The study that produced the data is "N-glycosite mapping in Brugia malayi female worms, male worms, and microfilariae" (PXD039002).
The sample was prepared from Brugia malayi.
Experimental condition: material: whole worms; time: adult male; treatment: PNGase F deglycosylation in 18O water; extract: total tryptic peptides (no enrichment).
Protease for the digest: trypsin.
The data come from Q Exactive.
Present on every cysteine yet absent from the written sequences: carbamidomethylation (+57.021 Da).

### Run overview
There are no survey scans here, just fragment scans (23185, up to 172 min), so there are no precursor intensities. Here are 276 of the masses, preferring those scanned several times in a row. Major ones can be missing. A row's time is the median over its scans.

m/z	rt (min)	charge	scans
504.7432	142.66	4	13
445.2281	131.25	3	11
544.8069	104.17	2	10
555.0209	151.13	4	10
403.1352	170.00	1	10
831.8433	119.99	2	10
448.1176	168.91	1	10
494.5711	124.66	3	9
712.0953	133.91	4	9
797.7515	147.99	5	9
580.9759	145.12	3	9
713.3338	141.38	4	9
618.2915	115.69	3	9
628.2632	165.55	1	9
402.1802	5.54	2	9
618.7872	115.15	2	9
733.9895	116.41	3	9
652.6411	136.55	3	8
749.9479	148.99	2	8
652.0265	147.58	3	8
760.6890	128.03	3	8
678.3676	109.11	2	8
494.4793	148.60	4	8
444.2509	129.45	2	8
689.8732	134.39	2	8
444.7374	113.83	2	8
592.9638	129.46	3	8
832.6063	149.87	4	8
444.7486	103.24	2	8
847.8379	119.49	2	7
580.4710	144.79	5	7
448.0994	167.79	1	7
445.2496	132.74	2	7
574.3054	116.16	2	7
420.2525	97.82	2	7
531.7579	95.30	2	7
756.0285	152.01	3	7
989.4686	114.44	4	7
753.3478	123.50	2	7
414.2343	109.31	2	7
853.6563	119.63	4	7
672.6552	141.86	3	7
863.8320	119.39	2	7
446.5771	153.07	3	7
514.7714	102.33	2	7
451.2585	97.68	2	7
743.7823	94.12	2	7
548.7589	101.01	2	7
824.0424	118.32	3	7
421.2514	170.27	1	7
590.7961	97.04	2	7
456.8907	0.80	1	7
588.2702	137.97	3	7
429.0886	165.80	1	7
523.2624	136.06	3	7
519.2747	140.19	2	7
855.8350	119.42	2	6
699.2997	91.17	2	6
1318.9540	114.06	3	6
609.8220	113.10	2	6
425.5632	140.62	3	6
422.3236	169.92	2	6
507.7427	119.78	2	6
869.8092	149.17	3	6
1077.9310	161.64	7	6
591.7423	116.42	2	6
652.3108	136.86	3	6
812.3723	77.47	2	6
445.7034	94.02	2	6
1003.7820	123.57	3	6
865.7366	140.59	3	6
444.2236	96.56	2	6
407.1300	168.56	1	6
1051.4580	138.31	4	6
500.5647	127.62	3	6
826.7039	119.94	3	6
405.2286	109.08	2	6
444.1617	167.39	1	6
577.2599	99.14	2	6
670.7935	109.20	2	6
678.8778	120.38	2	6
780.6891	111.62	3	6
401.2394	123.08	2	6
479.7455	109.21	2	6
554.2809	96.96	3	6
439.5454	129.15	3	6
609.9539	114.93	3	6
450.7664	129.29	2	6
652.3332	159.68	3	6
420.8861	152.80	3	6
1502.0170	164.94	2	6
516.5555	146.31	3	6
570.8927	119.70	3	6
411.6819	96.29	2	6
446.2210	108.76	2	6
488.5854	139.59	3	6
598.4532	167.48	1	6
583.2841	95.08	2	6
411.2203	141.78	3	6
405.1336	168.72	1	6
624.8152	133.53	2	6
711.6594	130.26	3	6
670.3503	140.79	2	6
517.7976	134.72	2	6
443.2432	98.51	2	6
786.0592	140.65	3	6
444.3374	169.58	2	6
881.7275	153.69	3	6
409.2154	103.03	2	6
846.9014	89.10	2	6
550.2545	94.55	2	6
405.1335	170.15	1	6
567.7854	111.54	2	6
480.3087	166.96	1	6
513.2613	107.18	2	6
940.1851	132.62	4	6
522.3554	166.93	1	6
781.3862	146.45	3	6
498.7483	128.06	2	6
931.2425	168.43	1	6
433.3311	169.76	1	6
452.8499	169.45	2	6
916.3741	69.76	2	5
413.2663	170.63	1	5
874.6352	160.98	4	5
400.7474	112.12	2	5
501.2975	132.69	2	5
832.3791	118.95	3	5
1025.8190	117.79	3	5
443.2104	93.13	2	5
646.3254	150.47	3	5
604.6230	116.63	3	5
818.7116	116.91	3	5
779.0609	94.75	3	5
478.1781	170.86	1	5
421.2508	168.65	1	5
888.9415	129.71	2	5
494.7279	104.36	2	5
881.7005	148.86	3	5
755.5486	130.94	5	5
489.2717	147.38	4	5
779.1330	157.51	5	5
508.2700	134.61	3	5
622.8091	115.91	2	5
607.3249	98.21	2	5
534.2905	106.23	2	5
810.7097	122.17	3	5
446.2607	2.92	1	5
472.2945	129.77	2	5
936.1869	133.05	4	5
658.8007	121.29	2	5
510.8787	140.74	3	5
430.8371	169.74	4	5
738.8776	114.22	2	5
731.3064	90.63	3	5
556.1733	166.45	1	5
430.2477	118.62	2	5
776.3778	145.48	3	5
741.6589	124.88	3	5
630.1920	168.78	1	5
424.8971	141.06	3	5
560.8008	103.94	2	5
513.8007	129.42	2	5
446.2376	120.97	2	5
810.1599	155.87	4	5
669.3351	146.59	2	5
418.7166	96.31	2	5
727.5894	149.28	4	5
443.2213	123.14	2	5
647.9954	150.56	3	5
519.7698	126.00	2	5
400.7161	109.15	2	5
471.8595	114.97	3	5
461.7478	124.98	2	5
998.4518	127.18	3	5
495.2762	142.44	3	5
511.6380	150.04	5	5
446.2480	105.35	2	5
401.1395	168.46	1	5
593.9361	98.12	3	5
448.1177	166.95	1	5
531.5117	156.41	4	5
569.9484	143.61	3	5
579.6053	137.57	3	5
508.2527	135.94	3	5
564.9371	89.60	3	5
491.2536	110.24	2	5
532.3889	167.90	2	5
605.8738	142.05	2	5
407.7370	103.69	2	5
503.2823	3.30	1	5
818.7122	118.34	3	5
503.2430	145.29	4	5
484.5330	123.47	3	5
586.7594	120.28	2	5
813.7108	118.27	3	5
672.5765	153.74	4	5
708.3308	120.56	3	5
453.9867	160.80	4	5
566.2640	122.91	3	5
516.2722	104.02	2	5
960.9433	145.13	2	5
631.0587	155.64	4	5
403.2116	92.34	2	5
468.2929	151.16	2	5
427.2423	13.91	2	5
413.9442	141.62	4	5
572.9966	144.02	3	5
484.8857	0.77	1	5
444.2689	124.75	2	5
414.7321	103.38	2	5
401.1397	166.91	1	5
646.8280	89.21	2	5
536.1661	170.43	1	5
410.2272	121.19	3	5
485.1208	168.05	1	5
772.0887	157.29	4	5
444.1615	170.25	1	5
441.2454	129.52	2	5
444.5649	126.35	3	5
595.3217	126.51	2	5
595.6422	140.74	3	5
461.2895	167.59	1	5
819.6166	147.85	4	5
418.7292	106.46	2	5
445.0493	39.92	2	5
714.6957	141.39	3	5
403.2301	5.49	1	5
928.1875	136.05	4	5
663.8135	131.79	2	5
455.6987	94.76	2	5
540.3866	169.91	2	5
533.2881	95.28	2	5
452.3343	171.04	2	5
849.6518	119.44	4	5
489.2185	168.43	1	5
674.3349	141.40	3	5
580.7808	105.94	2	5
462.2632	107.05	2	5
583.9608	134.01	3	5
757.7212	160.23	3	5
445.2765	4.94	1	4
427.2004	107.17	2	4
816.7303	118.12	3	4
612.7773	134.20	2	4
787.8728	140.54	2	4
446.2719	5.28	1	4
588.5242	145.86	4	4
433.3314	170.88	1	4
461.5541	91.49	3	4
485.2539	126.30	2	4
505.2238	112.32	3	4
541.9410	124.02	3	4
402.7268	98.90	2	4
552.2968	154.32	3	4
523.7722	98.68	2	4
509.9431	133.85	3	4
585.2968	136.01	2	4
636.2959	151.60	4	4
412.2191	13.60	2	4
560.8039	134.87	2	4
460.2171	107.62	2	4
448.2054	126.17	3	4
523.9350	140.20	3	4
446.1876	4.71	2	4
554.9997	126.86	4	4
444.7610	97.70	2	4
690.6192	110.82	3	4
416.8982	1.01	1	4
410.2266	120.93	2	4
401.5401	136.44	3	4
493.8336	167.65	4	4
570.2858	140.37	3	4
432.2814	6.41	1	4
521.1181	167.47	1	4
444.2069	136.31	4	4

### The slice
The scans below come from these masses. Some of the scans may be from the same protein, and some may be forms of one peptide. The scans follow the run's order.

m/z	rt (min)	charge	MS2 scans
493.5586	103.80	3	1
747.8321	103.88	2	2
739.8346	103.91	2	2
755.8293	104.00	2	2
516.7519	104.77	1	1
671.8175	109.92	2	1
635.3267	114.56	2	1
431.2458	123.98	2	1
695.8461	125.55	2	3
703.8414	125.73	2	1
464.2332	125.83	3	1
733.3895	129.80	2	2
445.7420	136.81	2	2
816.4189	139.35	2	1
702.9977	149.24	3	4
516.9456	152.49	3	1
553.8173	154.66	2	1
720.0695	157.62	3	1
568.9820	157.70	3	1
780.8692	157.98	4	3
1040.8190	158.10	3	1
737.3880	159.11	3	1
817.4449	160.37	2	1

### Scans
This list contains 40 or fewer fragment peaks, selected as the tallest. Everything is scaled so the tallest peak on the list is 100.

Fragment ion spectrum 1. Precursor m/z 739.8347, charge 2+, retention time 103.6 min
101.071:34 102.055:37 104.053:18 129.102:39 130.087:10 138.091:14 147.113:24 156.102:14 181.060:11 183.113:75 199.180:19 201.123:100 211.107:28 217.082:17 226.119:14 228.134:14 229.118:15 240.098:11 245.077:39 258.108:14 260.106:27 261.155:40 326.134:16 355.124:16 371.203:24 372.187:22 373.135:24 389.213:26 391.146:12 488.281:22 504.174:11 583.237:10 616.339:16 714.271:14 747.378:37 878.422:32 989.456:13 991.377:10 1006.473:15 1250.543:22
Leading candidate: EVDEQMMQVQNK
Estimated confidence: very high
Next best: none close
Interpreted peaks:
147.113,y1 +K
261.155,y2 +N
389.213,y3 +Q
488.281,y4 +V
616.339,y5 +Q
747.378,y6 +M
878.422,y7 +M
1006.473,y8 +Q
1250.543,y10 +DE
229.118,b2 +EV
991.377,b8
129.102,y1-H2O
130.087,y1-NH3
371.203,y3-H2O
372.187,y3-NH3
989.456,y8-NH3
211.107,b2-H2O
326.134,b3-H2O
583.237,b5-H2O
714.271,b6-H2O
102.055,a1
201.123,a2
217.082,internal DE-CO
228.134,internal QV
240.098,internal EQ-H2O
245.077,internal DE
258.108,internal EQ
260.106,internal QM
355.124,internal DEQ-H2O
373.135,internal DEQ
391.146,internal QMM
504.174,internal DEQM
101.071,imm. Q
104.053,imm. M

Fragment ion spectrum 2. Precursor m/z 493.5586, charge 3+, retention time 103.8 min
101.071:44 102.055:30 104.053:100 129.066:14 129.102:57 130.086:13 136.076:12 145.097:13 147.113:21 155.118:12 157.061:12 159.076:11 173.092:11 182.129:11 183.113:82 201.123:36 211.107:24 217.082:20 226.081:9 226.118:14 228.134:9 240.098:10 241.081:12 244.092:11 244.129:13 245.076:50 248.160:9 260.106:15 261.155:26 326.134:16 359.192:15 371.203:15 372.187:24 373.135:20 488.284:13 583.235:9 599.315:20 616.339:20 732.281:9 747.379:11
Same neutral mass as scan 1, in a different charge state and at about the same time. Shared peaks include scan 1's y1, y2, y4, y5 and y6.
Leading candidate: EVDEQMMQVQNK
Estimated confidence: high
Next best: none close
Interpreted peaks:
147.113,y1 +K
261.155,y2 +N
488.284,y4 +VQ
616.339,y5 +Q
747.379,y6 +M
732.281,b6
129.102,y1-H2O
130.086,y1-NH3
244.129,y2-NH3
371.203,y3-H2O
372.187,y3-NH3
599.315,y5-NH3
211.107,b2-H2O
326.134,b3-H2O
583.235,b5-H2O
102.055,a1
201.123,a2
217.082,internal DE-CO
228.134,internal QV
245.076,internal DE
260.106,internal QM
373.135,internal DEQ
101.071,imm. Q
104.053,imm. M

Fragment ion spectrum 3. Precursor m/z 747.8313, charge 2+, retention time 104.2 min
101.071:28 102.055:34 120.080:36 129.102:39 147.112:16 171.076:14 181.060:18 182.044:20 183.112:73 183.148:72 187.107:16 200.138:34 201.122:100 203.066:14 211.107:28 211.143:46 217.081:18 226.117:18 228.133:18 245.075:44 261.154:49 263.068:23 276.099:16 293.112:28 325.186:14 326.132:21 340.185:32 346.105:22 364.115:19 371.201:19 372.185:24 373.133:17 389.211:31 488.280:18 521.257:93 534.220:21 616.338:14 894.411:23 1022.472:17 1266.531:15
Relative to scan 1, this peptide measures about 15.99 Da heavier. The peaks in common include that scan's y1, y2, y3, y4 and y5. Shifted by that mass: scan 1's y7 to 894.411, y8 to 1022.472, y10 to 1266.531.
Leading candidate: EVDEQM(ox)MQVQNK
Estimated confidence: low
Next best: EVDEQMM(ox)QVQNK (very low)
Positional isomers that this scan does not fully resolve.
Interpreted peaks (best match):
147.112,y1 +K
261.154,y2 +N
389.211,y3 +Q
488.280,y4 +V
616.338,y5 +Q
894.411,y7 +M(ox)M
1022.472,y8 +Q
1266.531,y10 +DE
129.102,y1-H2O
371.201,y3-H2O
372.185,y3-NH3
211.107,b2-H2O
326.132,b3-H2O
102.055,a1
201.122,a2
373.133,internal DEQ
101.071,imm. Q

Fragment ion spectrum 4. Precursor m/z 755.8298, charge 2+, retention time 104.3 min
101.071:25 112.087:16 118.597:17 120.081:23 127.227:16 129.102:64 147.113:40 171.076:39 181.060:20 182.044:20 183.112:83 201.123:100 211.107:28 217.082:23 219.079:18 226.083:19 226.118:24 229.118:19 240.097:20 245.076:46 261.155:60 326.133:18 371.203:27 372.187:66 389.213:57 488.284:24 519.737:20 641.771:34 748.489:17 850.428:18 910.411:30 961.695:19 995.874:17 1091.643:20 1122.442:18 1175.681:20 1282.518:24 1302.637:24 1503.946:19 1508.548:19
Relative to scan 1, this peptide measures about 31.99 Da heavier. The peaks in common include scan 1's b2, y1, y2, y3 and y4. Moved by the same mass: that scan's y7 to 910.411.
Leading candidate: EVDEQM(ox)M(ox)QVQNK
Estimated confidence: very high
Next best: none close
Interpreted peaks:
147.113,y1 +K
261.155,y2 +N
389.213,y3 +Q
488.284,y4 +V
910.411,y7 +M(ox)M(ox)Q
519.737,y8++ +Q
641.771,y10++ +DE
229.118,b2 +EV
1122.442,b9
129.102,y1-H2O
371.203,y3-H2O
372.187,y3-NH3
211.107,b2-H2O
326.133,b3-H2O
201.123,a2
217.082,internal DE-CO
245.076,internal DE
101.071,imm. Q

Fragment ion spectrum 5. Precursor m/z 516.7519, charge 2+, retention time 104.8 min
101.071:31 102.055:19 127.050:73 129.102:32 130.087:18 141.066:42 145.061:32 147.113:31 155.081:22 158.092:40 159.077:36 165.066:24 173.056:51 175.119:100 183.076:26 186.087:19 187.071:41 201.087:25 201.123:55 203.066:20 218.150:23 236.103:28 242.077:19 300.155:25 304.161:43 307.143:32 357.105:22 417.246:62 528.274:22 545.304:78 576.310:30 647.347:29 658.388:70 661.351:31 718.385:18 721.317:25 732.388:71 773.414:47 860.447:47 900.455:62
Leading candidate: GDSDLQIER
Estimated confidence: low
Next best: GDSDLQLER (low)
I/L variants: identical fragment masses.
Interpreted peaks (best match):
175.119,y1 +R
304.161,y2 +E
417.246,y3 +I
545.304,y4 +Q
658.388,y5 +L
773.414,y6 +D
860.447,y7 +S
173.056,b2 +GD
158.092,y1-NH3
528.274,y4-NH3
242.077,b3-H2O
357.105,b4-H2O
145.061,a2
203.066,internal DS
101.071,imm. Q
102.055,imm. E

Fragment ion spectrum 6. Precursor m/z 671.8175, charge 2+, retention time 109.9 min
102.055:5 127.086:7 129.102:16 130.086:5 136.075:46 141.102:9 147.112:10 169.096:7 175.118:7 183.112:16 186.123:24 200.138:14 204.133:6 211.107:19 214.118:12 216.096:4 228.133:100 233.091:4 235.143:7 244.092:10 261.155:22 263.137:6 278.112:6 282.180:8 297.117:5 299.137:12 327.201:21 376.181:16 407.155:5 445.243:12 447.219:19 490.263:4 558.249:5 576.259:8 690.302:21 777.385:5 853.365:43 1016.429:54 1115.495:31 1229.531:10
Leading candidate: INVYYNEAN(deam)GGK
Estimated confidence: very high
Next best: none close
Interpreted peaks:
147.112,y1 +K
204.133,y2 +G
261.155,y3 +G
376.181,y4 +N(deam)
447.219,y5 +A
576.259,y6 +E
690.302,y7 +N
853.365,y8 +Y
1016.429,y9 +Y
1115.495,y10 +V
558.249,y10++
1229.531,y11 +N
228.133,b2 +IN
327.201,b3 +V
490.263,b4 +Y
129.102,y1-H2O
130.086,y1-NH3
186.123,y2-H2O
211.107,b2-NH3
200.138,a2
214.118,internal NV
216.096,internal NE-CO
235.143,internal VY-CO
244.092,internal NE
263.137,internal VY
278.112,internal YN
407.155,internal YNE
102.055,imm. E
136.075,imm. Y

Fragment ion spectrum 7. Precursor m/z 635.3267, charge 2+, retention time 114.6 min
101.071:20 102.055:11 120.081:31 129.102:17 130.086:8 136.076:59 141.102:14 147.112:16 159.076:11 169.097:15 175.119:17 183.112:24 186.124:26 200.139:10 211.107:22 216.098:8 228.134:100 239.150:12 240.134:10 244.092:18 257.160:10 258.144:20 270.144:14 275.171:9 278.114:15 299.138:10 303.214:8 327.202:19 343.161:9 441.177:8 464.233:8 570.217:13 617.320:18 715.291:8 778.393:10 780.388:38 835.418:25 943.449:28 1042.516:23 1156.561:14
Leading candidate: INVYYNEVQK
Estimated confidence: very high
Next best: none close
Interpreted peaks:
147.112,y1 +K
275.171,y2 +Q
617.320,y5 +NEV
780.388,y6 +Y
943.449,y7 +Y
1042.516,y8 +V
1156.561,y9 +N
228.134,b2 +IN
327.202,b3 +V
129.102,y1-H2O
130.086,y1-NH3
257.160,y2-H2O
258.144,y2-NH3
211.107,b2-NH3
200.139,a2
216.098,internal NE-CO
244.092,internal NE
278.114,internal YN
343.161,internal NEV
441.177,internal YYN
570.217,internal YYNE
101.071,imm. Q
102.055,imm. E
136.076,imm. Y

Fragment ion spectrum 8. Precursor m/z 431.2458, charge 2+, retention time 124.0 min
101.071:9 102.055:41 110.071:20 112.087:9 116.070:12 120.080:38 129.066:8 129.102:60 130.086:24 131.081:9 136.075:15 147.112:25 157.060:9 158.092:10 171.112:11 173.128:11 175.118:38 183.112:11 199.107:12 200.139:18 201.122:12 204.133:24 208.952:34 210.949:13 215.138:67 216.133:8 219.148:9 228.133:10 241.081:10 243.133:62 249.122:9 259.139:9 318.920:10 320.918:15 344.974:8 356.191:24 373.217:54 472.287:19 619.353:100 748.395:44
Leading candidate: IEFVPTR
Estimated confidence: very high
Next best: none close
Interpreted peaks:
175.118,y1 +R
373.217,y3 +PT
472.287,y4 +V
619.353,y5 +F
748.395,y6 +E
243.133,b2 +IE
158.092,y1-NH3
259.139,y2-NH3
356.191,y3-NH3
228.133,y4-NH3++
215.138,a2
171.112,internal PT-CO
199.107,internal PT
102.055,imm. E
112.087,imm. R-NH3
120.080,imm. F

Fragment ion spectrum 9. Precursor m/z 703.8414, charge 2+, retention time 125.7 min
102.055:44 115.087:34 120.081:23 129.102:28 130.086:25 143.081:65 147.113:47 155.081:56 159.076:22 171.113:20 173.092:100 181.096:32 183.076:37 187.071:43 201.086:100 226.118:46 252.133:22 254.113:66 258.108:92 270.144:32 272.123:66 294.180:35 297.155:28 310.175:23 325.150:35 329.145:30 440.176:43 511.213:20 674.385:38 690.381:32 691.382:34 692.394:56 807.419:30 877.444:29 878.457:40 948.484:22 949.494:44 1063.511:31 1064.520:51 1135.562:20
Leading candidate: EAAADAADP(ox)TAIFK
Estimated confidence: moderate
Next best: none close
Interpreted peaks:
147.113,y1 +K
294.180,y2 +F
692.394,y6
807.419,y7 +D
878.457,y8 +A
949.494,y9 +A
1064.520,y10 +D
1135.562,y11 +A
201.086,b2 +EA
272.123,b3 +A
129.102,y1-H2O
130.086,y1-NH3
674.385,y6-H2O
183.076,b2-H2O
254.113,b3-H2O
325.150,b4-H2O
440.176,b5-H2O
511.213,b6-H2O
102.055,a1
173.092,a2
115.087,internal AA-CO
143.081,internal AA
159.076,internal AD-CO
187.071,internal AD
258.108,internal AAD
329.145,internal AAAD
120.081,imm. F

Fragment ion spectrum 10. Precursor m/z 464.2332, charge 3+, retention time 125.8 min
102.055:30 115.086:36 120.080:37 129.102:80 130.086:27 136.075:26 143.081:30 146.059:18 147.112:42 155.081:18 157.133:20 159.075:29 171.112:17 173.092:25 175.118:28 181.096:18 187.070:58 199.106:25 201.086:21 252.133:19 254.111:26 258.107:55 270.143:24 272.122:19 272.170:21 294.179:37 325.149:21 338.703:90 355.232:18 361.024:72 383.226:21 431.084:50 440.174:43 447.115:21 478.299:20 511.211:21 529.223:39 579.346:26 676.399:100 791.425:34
Leading candidate: EAAADAADPTAIFK
Estimated confidence: very high
Next best: none close
Interpreted peaks:
147.112,y1 +K
294.179,y2 +F
478.299,y4 +AI
579.346,y5 +T
676.399,y6 +P
338.703,y6++
791.425,y7 +D
201.086,b2 +EA
272.122,b3 +A
529.223,b6 +ADA
129.102,y1-H2O
130.086,y1-NH3
254.111,b3-H2O
325.149,b4-H2O
440.174,b5-H2O
511.211,b6-H2O
102.055,a1
173.092,a2
115.086,internal AA-CO
143.081,internal AA
159.075,internal AD-CO
171.112,internal PT-CO
181.096,internal PT-H2O
187.070,internal AD
199.106,internal PT
252.133,internal PTA-H2O
258.107,internal AAD
270.143,internal PTA
383.226,internal PTAI
120.080,imm. F

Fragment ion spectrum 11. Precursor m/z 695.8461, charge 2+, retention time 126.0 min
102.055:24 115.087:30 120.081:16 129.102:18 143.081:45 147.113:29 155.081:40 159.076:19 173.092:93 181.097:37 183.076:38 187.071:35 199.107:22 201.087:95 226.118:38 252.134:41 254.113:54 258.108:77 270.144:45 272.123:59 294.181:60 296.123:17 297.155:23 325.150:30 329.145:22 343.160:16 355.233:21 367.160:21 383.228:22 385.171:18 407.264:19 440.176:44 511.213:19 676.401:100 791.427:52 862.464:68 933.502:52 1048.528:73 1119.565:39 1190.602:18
Same neutral mass as scan 10, at another charge and at about the same time. Shared peaks include that scan's b2, b3, y1, y2, y6 and y7.
Leading candidate: EAAADAADPTAIFK
Estimated confidence: very high
Next best: none close
Interpreted peaks:
147.113,y1 +K
294.181,y2 +F
407.264,y3 +I
676.401,y6 +PTA
791.427,y7 +D
862.464,y8 +A
933.502,y9 +A
1048.528,y10 +D
1119.565,y11 +A
1190.602,y12 +A
201.087,b2 +EA
272.123,b3 +A
343.160,b4 +A
129.102,y1-H2O
183.076,b2-H2O
254.113,b3-H2O
325.150,b4-H2O
440.176,b5-H2O
511.213,b6-H2O
102.055,a1
173.092,a2
115.087,internal AA-CO
143.081,internal AA
159.076,internal AD-CO
181.097,internal PT-H2O
187.071,internal AD
199.107,internal PT
252.134,internal PTA-H2O
258.108,internal AAD
270.144,internal PTA
329.145,internal AAAD
383.228,internal PTAI
385.171,internal ADPT
120.081,imm. F

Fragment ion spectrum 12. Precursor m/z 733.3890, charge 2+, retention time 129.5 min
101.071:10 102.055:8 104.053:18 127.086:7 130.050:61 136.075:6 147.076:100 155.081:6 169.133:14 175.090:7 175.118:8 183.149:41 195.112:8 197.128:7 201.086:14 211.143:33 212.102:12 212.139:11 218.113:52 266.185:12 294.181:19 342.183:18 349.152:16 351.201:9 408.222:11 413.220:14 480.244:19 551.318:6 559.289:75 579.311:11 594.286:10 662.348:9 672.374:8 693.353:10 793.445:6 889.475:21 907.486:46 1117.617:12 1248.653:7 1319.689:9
Leading candidate: GGPPVGEVTLPIMAQ
Estimated confidence: very high
Next best: none close
Interpreted peaks:
147.076,y1 +Q
218.113,y2 +A
349.152,y3 +M
559.289,y5 +PI
672.374,y6 +L
212.102,b3 +GGP
408.222,b5 +PV
594.286,b7 +GE
693.353,b8 +V
907.486,b10 +TL
1117.617,b12 +PI
1248.653,b13 +M
1319.689,b14 +A
130.050,y1-NH3
201.086,y2-NH3
889.475,b10-H2O
127.086,internal GP-CO
155.081,internal GP
169.133,internal PV-CO
183.149,internal LP-CO
195.112,internal PP
197.128,internal PV
211.143,internal LP
294.181,internal PPV
342.183,internal PIM
351.201,internal GPPV
413.220,internal PIMA
480.244,internal PPVGE
579.311,internal PPVGEV
101.071,imm. Q
102.055,imm. E
104.053,imm. M

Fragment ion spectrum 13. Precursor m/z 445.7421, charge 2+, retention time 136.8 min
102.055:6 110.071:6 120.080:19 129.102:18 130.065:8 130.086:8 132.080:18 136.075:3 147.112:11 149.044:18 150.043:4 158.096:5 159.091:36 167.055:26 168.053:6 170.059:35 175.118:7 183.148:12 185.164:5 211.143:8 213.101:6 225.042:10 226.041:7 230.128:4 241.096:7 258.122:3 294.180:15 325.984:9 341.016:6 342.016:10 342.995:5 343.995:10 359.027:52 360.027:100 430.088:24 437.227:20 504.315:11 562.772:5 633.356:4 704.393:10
Leading candidate: WAEPIFK
Estimated confidence: very high
Next best: none close
Interpreted peaks:
147.112,y1 +K
294.180,y2 +F
504.315,y4 +PI
633.356,y5 +E
704.393,y6 +A
258.122,b2 +WA
129.102,y1-H2O
130.086,y1-NH3
230.128,a2
437.227,p-NH3++
102.055,imm. E
120.080,imm. F
159.091,imm. W

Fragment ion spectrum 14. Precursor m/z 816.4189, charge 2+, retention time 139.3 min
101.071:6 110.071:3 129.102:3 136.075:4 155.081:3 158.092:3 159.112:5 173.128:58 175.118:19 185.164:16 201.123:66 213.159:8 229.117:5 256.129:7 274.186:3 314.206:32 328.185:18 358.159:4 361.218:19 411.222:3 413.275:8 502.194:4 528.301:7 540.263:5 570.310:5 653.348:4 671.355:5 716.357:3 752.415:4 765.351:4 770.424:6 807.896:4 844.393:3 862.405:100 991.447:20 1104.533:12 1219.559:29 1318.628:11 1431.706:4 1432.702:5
Leading candidate: TVLVDLEPGTMDSVR
Estimated confidence: very high
Next best: none close
Interpreted peaks:
175.118,y1 +R
274.186,y2 +V
361.218,y3 +S
765.351,y7
862.405,y8 +P
991.447,y9 +E
1104.533,y10 +L
1219.559,y11 +D
1318.628,y12 +V
1431.706,y13 +L
716.357,y13++
201.123,b2 +TV
314.206,b3 +L
413.275,b4 +V
528.301,b5 +D
770.424,b7 +LE
158.092,y1-NH3
844.393,y8-H2O
752.415,b7-H2O
173.128,a2
807.896,p-NH3++
155.081,internal PG
185.164,internal VL-CO
213.159,internal VL
229.117,internal DL
256.129,internal PGT
328.185,internal LVD
358.159,internal DLE
502.194,internal PGTMD
1432.702,y13 isotope

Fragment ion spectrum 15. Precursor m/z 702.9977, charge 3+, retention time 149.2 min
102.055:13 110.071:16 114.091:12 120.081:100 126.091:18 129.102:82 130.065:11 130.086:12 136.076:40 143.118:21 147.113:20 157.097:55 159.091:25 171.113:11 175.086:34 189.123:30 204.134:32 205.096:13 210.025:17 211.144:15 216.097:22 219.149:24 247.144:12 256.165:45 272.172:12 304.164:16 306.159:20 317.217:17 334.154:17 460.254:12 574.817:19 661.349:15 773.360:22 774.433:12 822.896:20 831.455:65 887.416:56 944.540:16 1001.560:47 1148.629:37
Leading candidate: FWEVISDEHGVQPDGTYK
Estimated confidence: low
Next best: none close
Interpreted peaks:
147.113,y1 +K
773.360,y14++
822.896,y15++ +V
887.416,y16++ +E
334.154,b2 +FW
129.102,y1-H2O
130.086,y1-NH3
306.159,a2
102.055,imm. E
110.071,imm. H
120.081,imm. F
136.076,imm. Y
159.091,imm. W

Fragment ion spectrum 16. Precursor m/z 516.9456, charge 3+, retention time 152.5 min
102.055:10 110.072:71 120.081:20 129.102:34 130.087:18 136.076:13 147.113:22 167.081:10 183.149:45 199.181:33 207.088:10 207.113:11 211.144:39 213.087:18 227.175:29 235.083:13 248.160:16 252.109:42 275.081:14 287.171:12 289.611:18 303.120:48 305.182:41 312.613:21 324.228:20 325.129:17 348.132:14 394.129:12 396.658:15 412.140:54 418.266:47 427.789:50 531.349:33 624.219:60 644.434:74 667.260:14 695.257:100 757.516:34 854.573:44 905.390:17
Leading candidate: HNCPDAPILLIGTK
Estimated confidence: very high
Next best: none close
Interpreted peaks:
147.113,y1 +K
248.160,y2 +T
305.182,y3 +G
418.266,y4 +I
531.349,y5 +L
644.434,y6 +L
757.516,y7 +I
854.573,y8 +P
427.789,y8++
252.109,b2 +HN
412.140,b3 +C
624.219,b5 +PD
312.613,b5++
695.257,b6 +A
348.132,b6++
396.658,b7++ +P
905.390,b8 +I
129.102,y1-H2O
130.087,y1-NH3
287.171,y3-H2O
235.083,b2-NH3
394.129,b3-H2O
667.260,a6
183.149,internal PI-CO
199.181,internal IL-CO
211.144,internal PI
213.087,internal PD
227.175,internal IL
275.081,internal NC
324.228,internal PIL
110.072,imm. H

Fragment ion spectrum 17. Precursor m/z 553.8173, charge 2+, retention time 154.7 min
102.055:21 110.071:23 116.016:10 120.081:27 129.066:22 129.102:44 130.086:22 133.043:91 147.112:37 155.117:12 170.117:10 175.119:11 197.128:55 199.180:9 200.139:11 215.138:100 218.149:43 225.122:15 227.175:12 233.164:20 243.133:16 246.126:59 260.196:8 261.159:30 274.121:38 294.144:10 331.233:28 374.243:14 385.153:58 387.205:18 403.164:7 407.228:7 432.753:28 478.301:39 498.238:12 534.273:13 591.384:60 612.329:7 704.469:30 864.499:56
Leading candidate: EICIIFLAK
Estimated confidence: very high
Next best: none close
Interpreted peaks:
147.112,y1 +K
218.149,y2 +A
331.233,y3 +L
478.301,y4 +F
591.384,y5 +I
704.469,y6 +I
864.499,y7 +C
432.753,y7++
243.133,b2 +EI
403.164,b3 +C
129.102,y1-H2O
130.086,y1-NH3
200.139,y2-H2O
225.122,b2-H2O
385.153,b3-H2O
498.238,b4-H2O
102.055,a1
215.138,a2
199.180,internal II-CO
227.175,internal II
233.164,internal IF-CO
246.126,internal IC-CO
261.159,internal IF
274.121,internal IC
374.243,internal IIF
387.205,internal ICI
534.273,internal CIIF
120.081,imm. F
133.043,imm. C(cam)

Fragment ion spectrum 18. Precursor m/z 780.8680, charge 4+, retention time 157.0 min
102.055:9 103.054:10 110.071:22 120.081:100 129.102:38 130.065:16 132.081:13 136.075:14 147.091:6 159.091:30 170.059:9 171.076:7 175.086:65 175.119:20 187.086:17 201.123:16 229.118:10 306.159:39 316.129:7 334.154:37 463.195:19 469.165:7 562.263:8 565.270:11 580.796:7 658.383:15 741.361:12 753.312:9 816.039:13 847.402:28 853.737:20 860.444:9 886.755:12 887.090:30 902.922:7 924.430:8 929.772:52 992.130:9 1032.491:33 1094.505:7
Leading candidate: FWEVISDEHGVQPDGTYKGDSDLQIER
Estimated confidence: high
Next best: none close
Interpreted peaks:
175.119,y1 +R
658.383,y5
860.444,y7 +SD
1032.491,y9 +GD
580.796,y10++ +K
741.361,y13++ +GTY
847.402,y15++ +PD
565.270,y15+++
816.039,y22+++
853.737,y23+++ +I
886.755,y24+++ +V
929.772,y25+++ +E
334.154,b2 +FW
463.195,b3 +E
562.263,b4 +V
902.922,y16-NH3++
306.159,a2
201.123,internal IS
229.118,internal EV
316.129,internal WE
469.165,internal SDEH
102.055,imm. E
110.071,imm. H
120.081,imm. F
136.075,imm. Y
159.091,imm. W
887.090,y24+++ isotope

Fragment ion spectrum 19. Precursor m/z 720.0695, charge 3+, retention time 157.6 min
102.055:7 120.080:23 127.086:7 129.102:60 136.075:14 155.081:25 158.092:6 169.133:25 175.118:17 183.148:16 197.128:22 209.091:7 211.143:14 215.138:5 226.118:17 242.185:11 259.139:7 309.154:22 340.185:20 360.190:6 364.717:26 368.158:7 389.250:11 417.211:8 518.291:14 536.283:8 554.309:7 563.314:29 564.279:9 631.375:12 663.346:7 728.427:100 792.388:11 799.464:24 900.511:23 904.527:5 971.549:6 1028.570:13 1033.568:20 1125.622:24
Leading candidate: LKPVYGFVEPGATAPLEITR
Estimated confidence: very high
Next best: none close
Interpreted peaks:
175.118,y1 +R
389.250,y3 +IT
518.291,y4 +E
631.375,y5 +L
728.427,y6 +P
364.717,y6++
799.464,y7 +A
900.511,y8 +T
971.549,y9 +A
1028.570,y10 +G
1125.622,y11 +P
563.314,y11++
242.185,b2 +LK
904.527,b8
1033.568,b9 +E
158.092,y1-NH3
259.139,y2-NH3
554.309,y11-H2O++
211.143,b4-NH3++
127.086,internal PG-CO
155.081,internal PG
169.133,internal PV-CO
197.128,internal PV
215.138,internal IT
226.118,internal PGA
340.185,internal PLE
360.190,internal PVY
368.158,internal YGF
417.211,internal PVYG
564.279,internal PVYGF
663.346,internal PVYGFV
102.055,imm. E
120.080,imm. F
136.075,imm. Y

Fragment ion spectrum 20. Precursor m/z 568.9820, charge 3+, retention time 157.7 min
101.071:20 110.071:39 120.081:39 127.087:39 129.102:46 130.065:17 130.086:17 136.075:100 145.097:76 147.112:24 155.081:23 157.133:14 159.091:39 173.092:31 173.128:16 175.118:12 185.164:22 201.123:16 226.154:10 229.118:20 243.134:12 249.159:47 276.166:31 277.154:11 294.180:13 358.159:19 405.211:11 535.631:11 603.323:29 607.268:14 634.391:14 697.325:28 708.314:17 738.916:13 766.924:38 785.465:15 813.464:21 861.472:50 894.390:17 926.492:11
Leading candidate: TAGPPKEDKFVIQFK
Estimated confidence: high
Next best: none close
Interpreted peaks:
147.112,y1 +K
294.180,y2 +F
634.391,y5 +VIQ
766.924,y13++
173.092,b2 +TA
129.102,y1-H2O
130.086,y1-NH3
277.154,y2-NH3
405.211,y3-NH3
155.081,b2-H2O
145.097,a2
101.071,imm. Q
120.081,imm. F

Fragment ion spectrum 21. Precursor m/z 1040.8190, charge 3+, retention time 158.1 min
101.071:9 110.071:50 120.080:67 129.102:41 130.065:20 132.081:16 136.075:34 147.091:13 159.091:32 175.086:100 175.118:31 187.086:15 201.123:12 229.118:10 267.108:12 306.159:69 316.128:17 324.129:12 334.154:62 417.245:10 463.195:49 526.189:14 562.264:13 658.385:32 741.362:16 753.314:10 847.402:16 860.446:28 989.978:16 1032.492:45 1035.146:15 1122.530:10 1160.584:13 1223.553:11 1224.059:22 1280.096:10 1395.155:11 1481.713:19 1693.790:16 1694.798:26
Same neutral mass as scan 18, at another charge. Shared peaks include that scan's b3, b4, y1, y5, y7, y9, y13++ and y15++.
Leading candidate: FWEVISDEHGVQPDGTYKGDSDLQIER
Estimated confidence: very high
Next best: none close
Interpreted peaks:
175.118,y1 +R
417.245,y3 +IE
658.385,y5 +LQ
860.446,y7 +SD
1032.492,y9 +GD
1160.584,y10 +K
1481.713,y13 +GTY
741.362,y13++
1693.790,y15 +PD
847.402,y15++
1122.530,y20++
1223.553,y22++ +SD
1280.096,y23++ +I
334.154,b2 +FW
463.195,b3 +E
562.264,b4 +V
306.159,a2
1035.146,p-NH3+++
201.123,internal IS
229.118,internal EV
267.108,internal EH
316.128,internal WE
324.129,internal EHG
101.071,imm. Q
110.071,imm. H
120.080,imm. F
136.075,imm. Y
159.091,imm. W
1224.059,y22++ isotope
1694.798,y15 isotope

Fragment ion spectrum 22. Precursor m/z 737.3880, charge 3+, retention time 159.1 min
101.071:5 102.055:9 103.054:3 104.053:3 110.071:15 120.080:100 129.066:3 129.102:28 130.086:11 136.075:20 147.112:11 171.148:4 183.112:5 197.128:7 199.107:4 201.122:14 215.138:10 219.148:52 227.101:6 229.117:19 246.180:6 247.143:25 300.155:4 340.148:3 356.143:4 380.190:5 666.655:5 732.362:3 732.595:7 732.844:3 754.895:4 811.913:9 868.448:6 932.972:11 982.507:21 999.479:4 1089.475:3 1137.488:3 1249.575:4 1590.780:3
Leading candidate: FVVEIDAYQFRPEEIQVK
Estimated confidence: high
Next best: none close
Interpreted peaks:
147.112,y1 +K
246.180,y2 +V
811.913,y13++
868.448,y14++ +I
932.972,y15++ +E
982.507,y16++ +V
247.143,b2 +FV
129.102,y1-H2O
130.086,y1-NH3
219.148,a2
199.107,internal PE-CO
201.122,internal VE-CO
227.101,internal PE
229.117,internal VE
300.155,internal IDA
356.143,internal PEE
101.071,imm. Q
102.055,imm. E
120.080,imm. F
136.075,imm. Y

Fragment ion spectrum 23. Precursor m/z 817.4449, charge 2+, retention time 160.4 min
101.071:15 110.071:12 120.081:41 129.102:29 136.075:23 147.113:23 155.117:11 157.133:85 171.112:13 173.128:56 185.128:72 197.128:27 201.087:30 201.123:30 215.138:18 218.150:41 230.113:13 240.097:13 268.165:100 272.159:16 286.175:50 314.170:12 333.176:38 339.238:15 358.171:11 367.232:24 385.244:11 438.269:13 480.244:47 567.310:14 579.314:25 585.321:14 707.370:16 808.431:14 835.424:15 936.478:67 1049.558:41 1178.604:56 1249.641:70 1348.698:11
Leading candidate: ALTVAELTQQVFDAK
Estimated confidence: very high
Next best: none close
Interpreted peaks:
147.113,y1 +K
218.150,y2 +A
333.176,y3 +D
480.244,y4 +F
579.314,y5 +V
707.370,y6 +Q
835.424,y7 +Q
936.478,y8 +T
1049.558,y9 +L
1178.604,y10 +E
1249.641,y11 +A
1348.698,y12 +V
185.128,b2 +AL
286.175,b3 +T
385.244,b4 +V
585.321,b6 +AE
129.102,y1-H2O
201.123,y2-NH3
268.165,b3-H2O
367.232,b4-H2O
438.269,b5-H2O
567.310,b6-H2O
157.133,a2
808.431,p-H2O++
171.112,internal VA
197.128,internal LT-H2O
201.087,internal AE
215.138,internal LT
230.113,internal TQ
272.159,internal TVA
314.170,internal AEL
358.171,internal TQQ
101.071,imm. Q
120.081,imm. F

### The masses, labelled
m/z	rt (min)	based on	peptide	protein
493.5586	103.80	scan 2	EVDEQMMQVQNK	bma-ben-1
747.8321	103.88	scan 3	EVDEQM(ox)MQVQNK (site uncertain)	bma-ben-1
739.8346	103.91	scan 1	EVDEQMMQVQNK	bma-ben-1
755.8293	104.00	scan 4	EVDEQM(ox)M(ox)QVQNK	bma-ben-1
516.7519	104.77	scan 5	GDSDLQIER (I or L uncertain)	bma-ben-1
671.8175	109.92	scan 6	INVYYNEAN(deam)GGK	bma-ben-1
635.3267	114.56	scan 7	INVYYNEVQK	a variant or close relative of bma-ben-1
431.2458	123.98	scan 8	IEFVPTR	BMA-HEH-1 (A0A8L7SKE0)
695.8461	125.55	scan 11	EAAADAADPTAIFK	Major sperm protein (A0A1S0T0C8)
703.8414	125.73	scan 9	EAAADAADP(ox)TAIFK (uncertain)	Major sperm protein (A0A1S0T0C8), if the peptide is right
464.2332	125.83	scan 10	EAAADAADPTAIFK	Major sperm protein (A0A1S0T0C8)
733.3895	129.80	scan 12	GGPPVGEVTLPIMAQ	Major sperm protein (A0A1S0T0C8)
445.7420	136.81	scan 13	WAEPIFK	Bma-hsp-43
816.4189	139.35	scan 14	TVLVDLEPGTMDSVR	a variant or close relative of bma-ben-1
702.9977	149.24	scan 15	FWEVISDEHGVQPDGTYK (uncertain)	bma-ben-1, if the peptide is right
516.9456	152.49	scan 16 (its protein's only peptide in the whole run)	HNCPDAPILLIGTK	bma-mig-2 (rests on one peptide)
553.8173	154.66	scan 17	EICIIFLAK	BMA-HEH-1 (A0A8L7SKE0)
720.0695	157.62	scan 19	LKPVYGFVEPGATAPLEITR	Major sperm protein (A0A1S0T0C8)
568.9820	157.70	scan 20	TAGPPKEDKFVIQFK	Major sperm protein (A0A1S0T0C8)
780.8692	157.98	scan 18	FWEVISDEHGVQPDGTYKGDSDLQIER	bma-ben-1
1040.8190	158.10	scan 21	FWEVISDEHGVQPDGTYKGDSDLQIER	bma-ben-1
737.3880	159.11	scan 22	FVVEIDAYQFRPEEIQVK	Bma-hsp-43
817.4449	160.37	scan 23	ALTVAELTQQVFDAK	a variant or close relative of bma-ben-1

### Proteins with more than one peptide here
- Scans 1, 2, 3, 4, 5, 6, 7, 14, 18, 21 and 23: 7 peptides of Tubulin beta chain (bma-ben-1, A0A1U7F2B2) or of its close relatives. Scan 15 may belong here too.
- Scans 8 and 17: 2 peptides of BMA-HEH-1 (Bm1_35600, A0A8L7SKE0). These scans cover residues 65-71 and 155-163 of its 166 residues.
- Scans 10, 11, 12, 19 and 20: 4 peptides of Major sperm protein (Bm1_55755, A0A1S0T0C8). These scans cover residues 90-153 of its 153 residues. Scan 9 may belong here too.
- Scans 13 and 22: 2 peptides of BMA-HSP-43, isoform a (Bma-hsp-43, A0A1P6CGY2). These scans cover residues 98-104 and 120-137 of its 357 residues.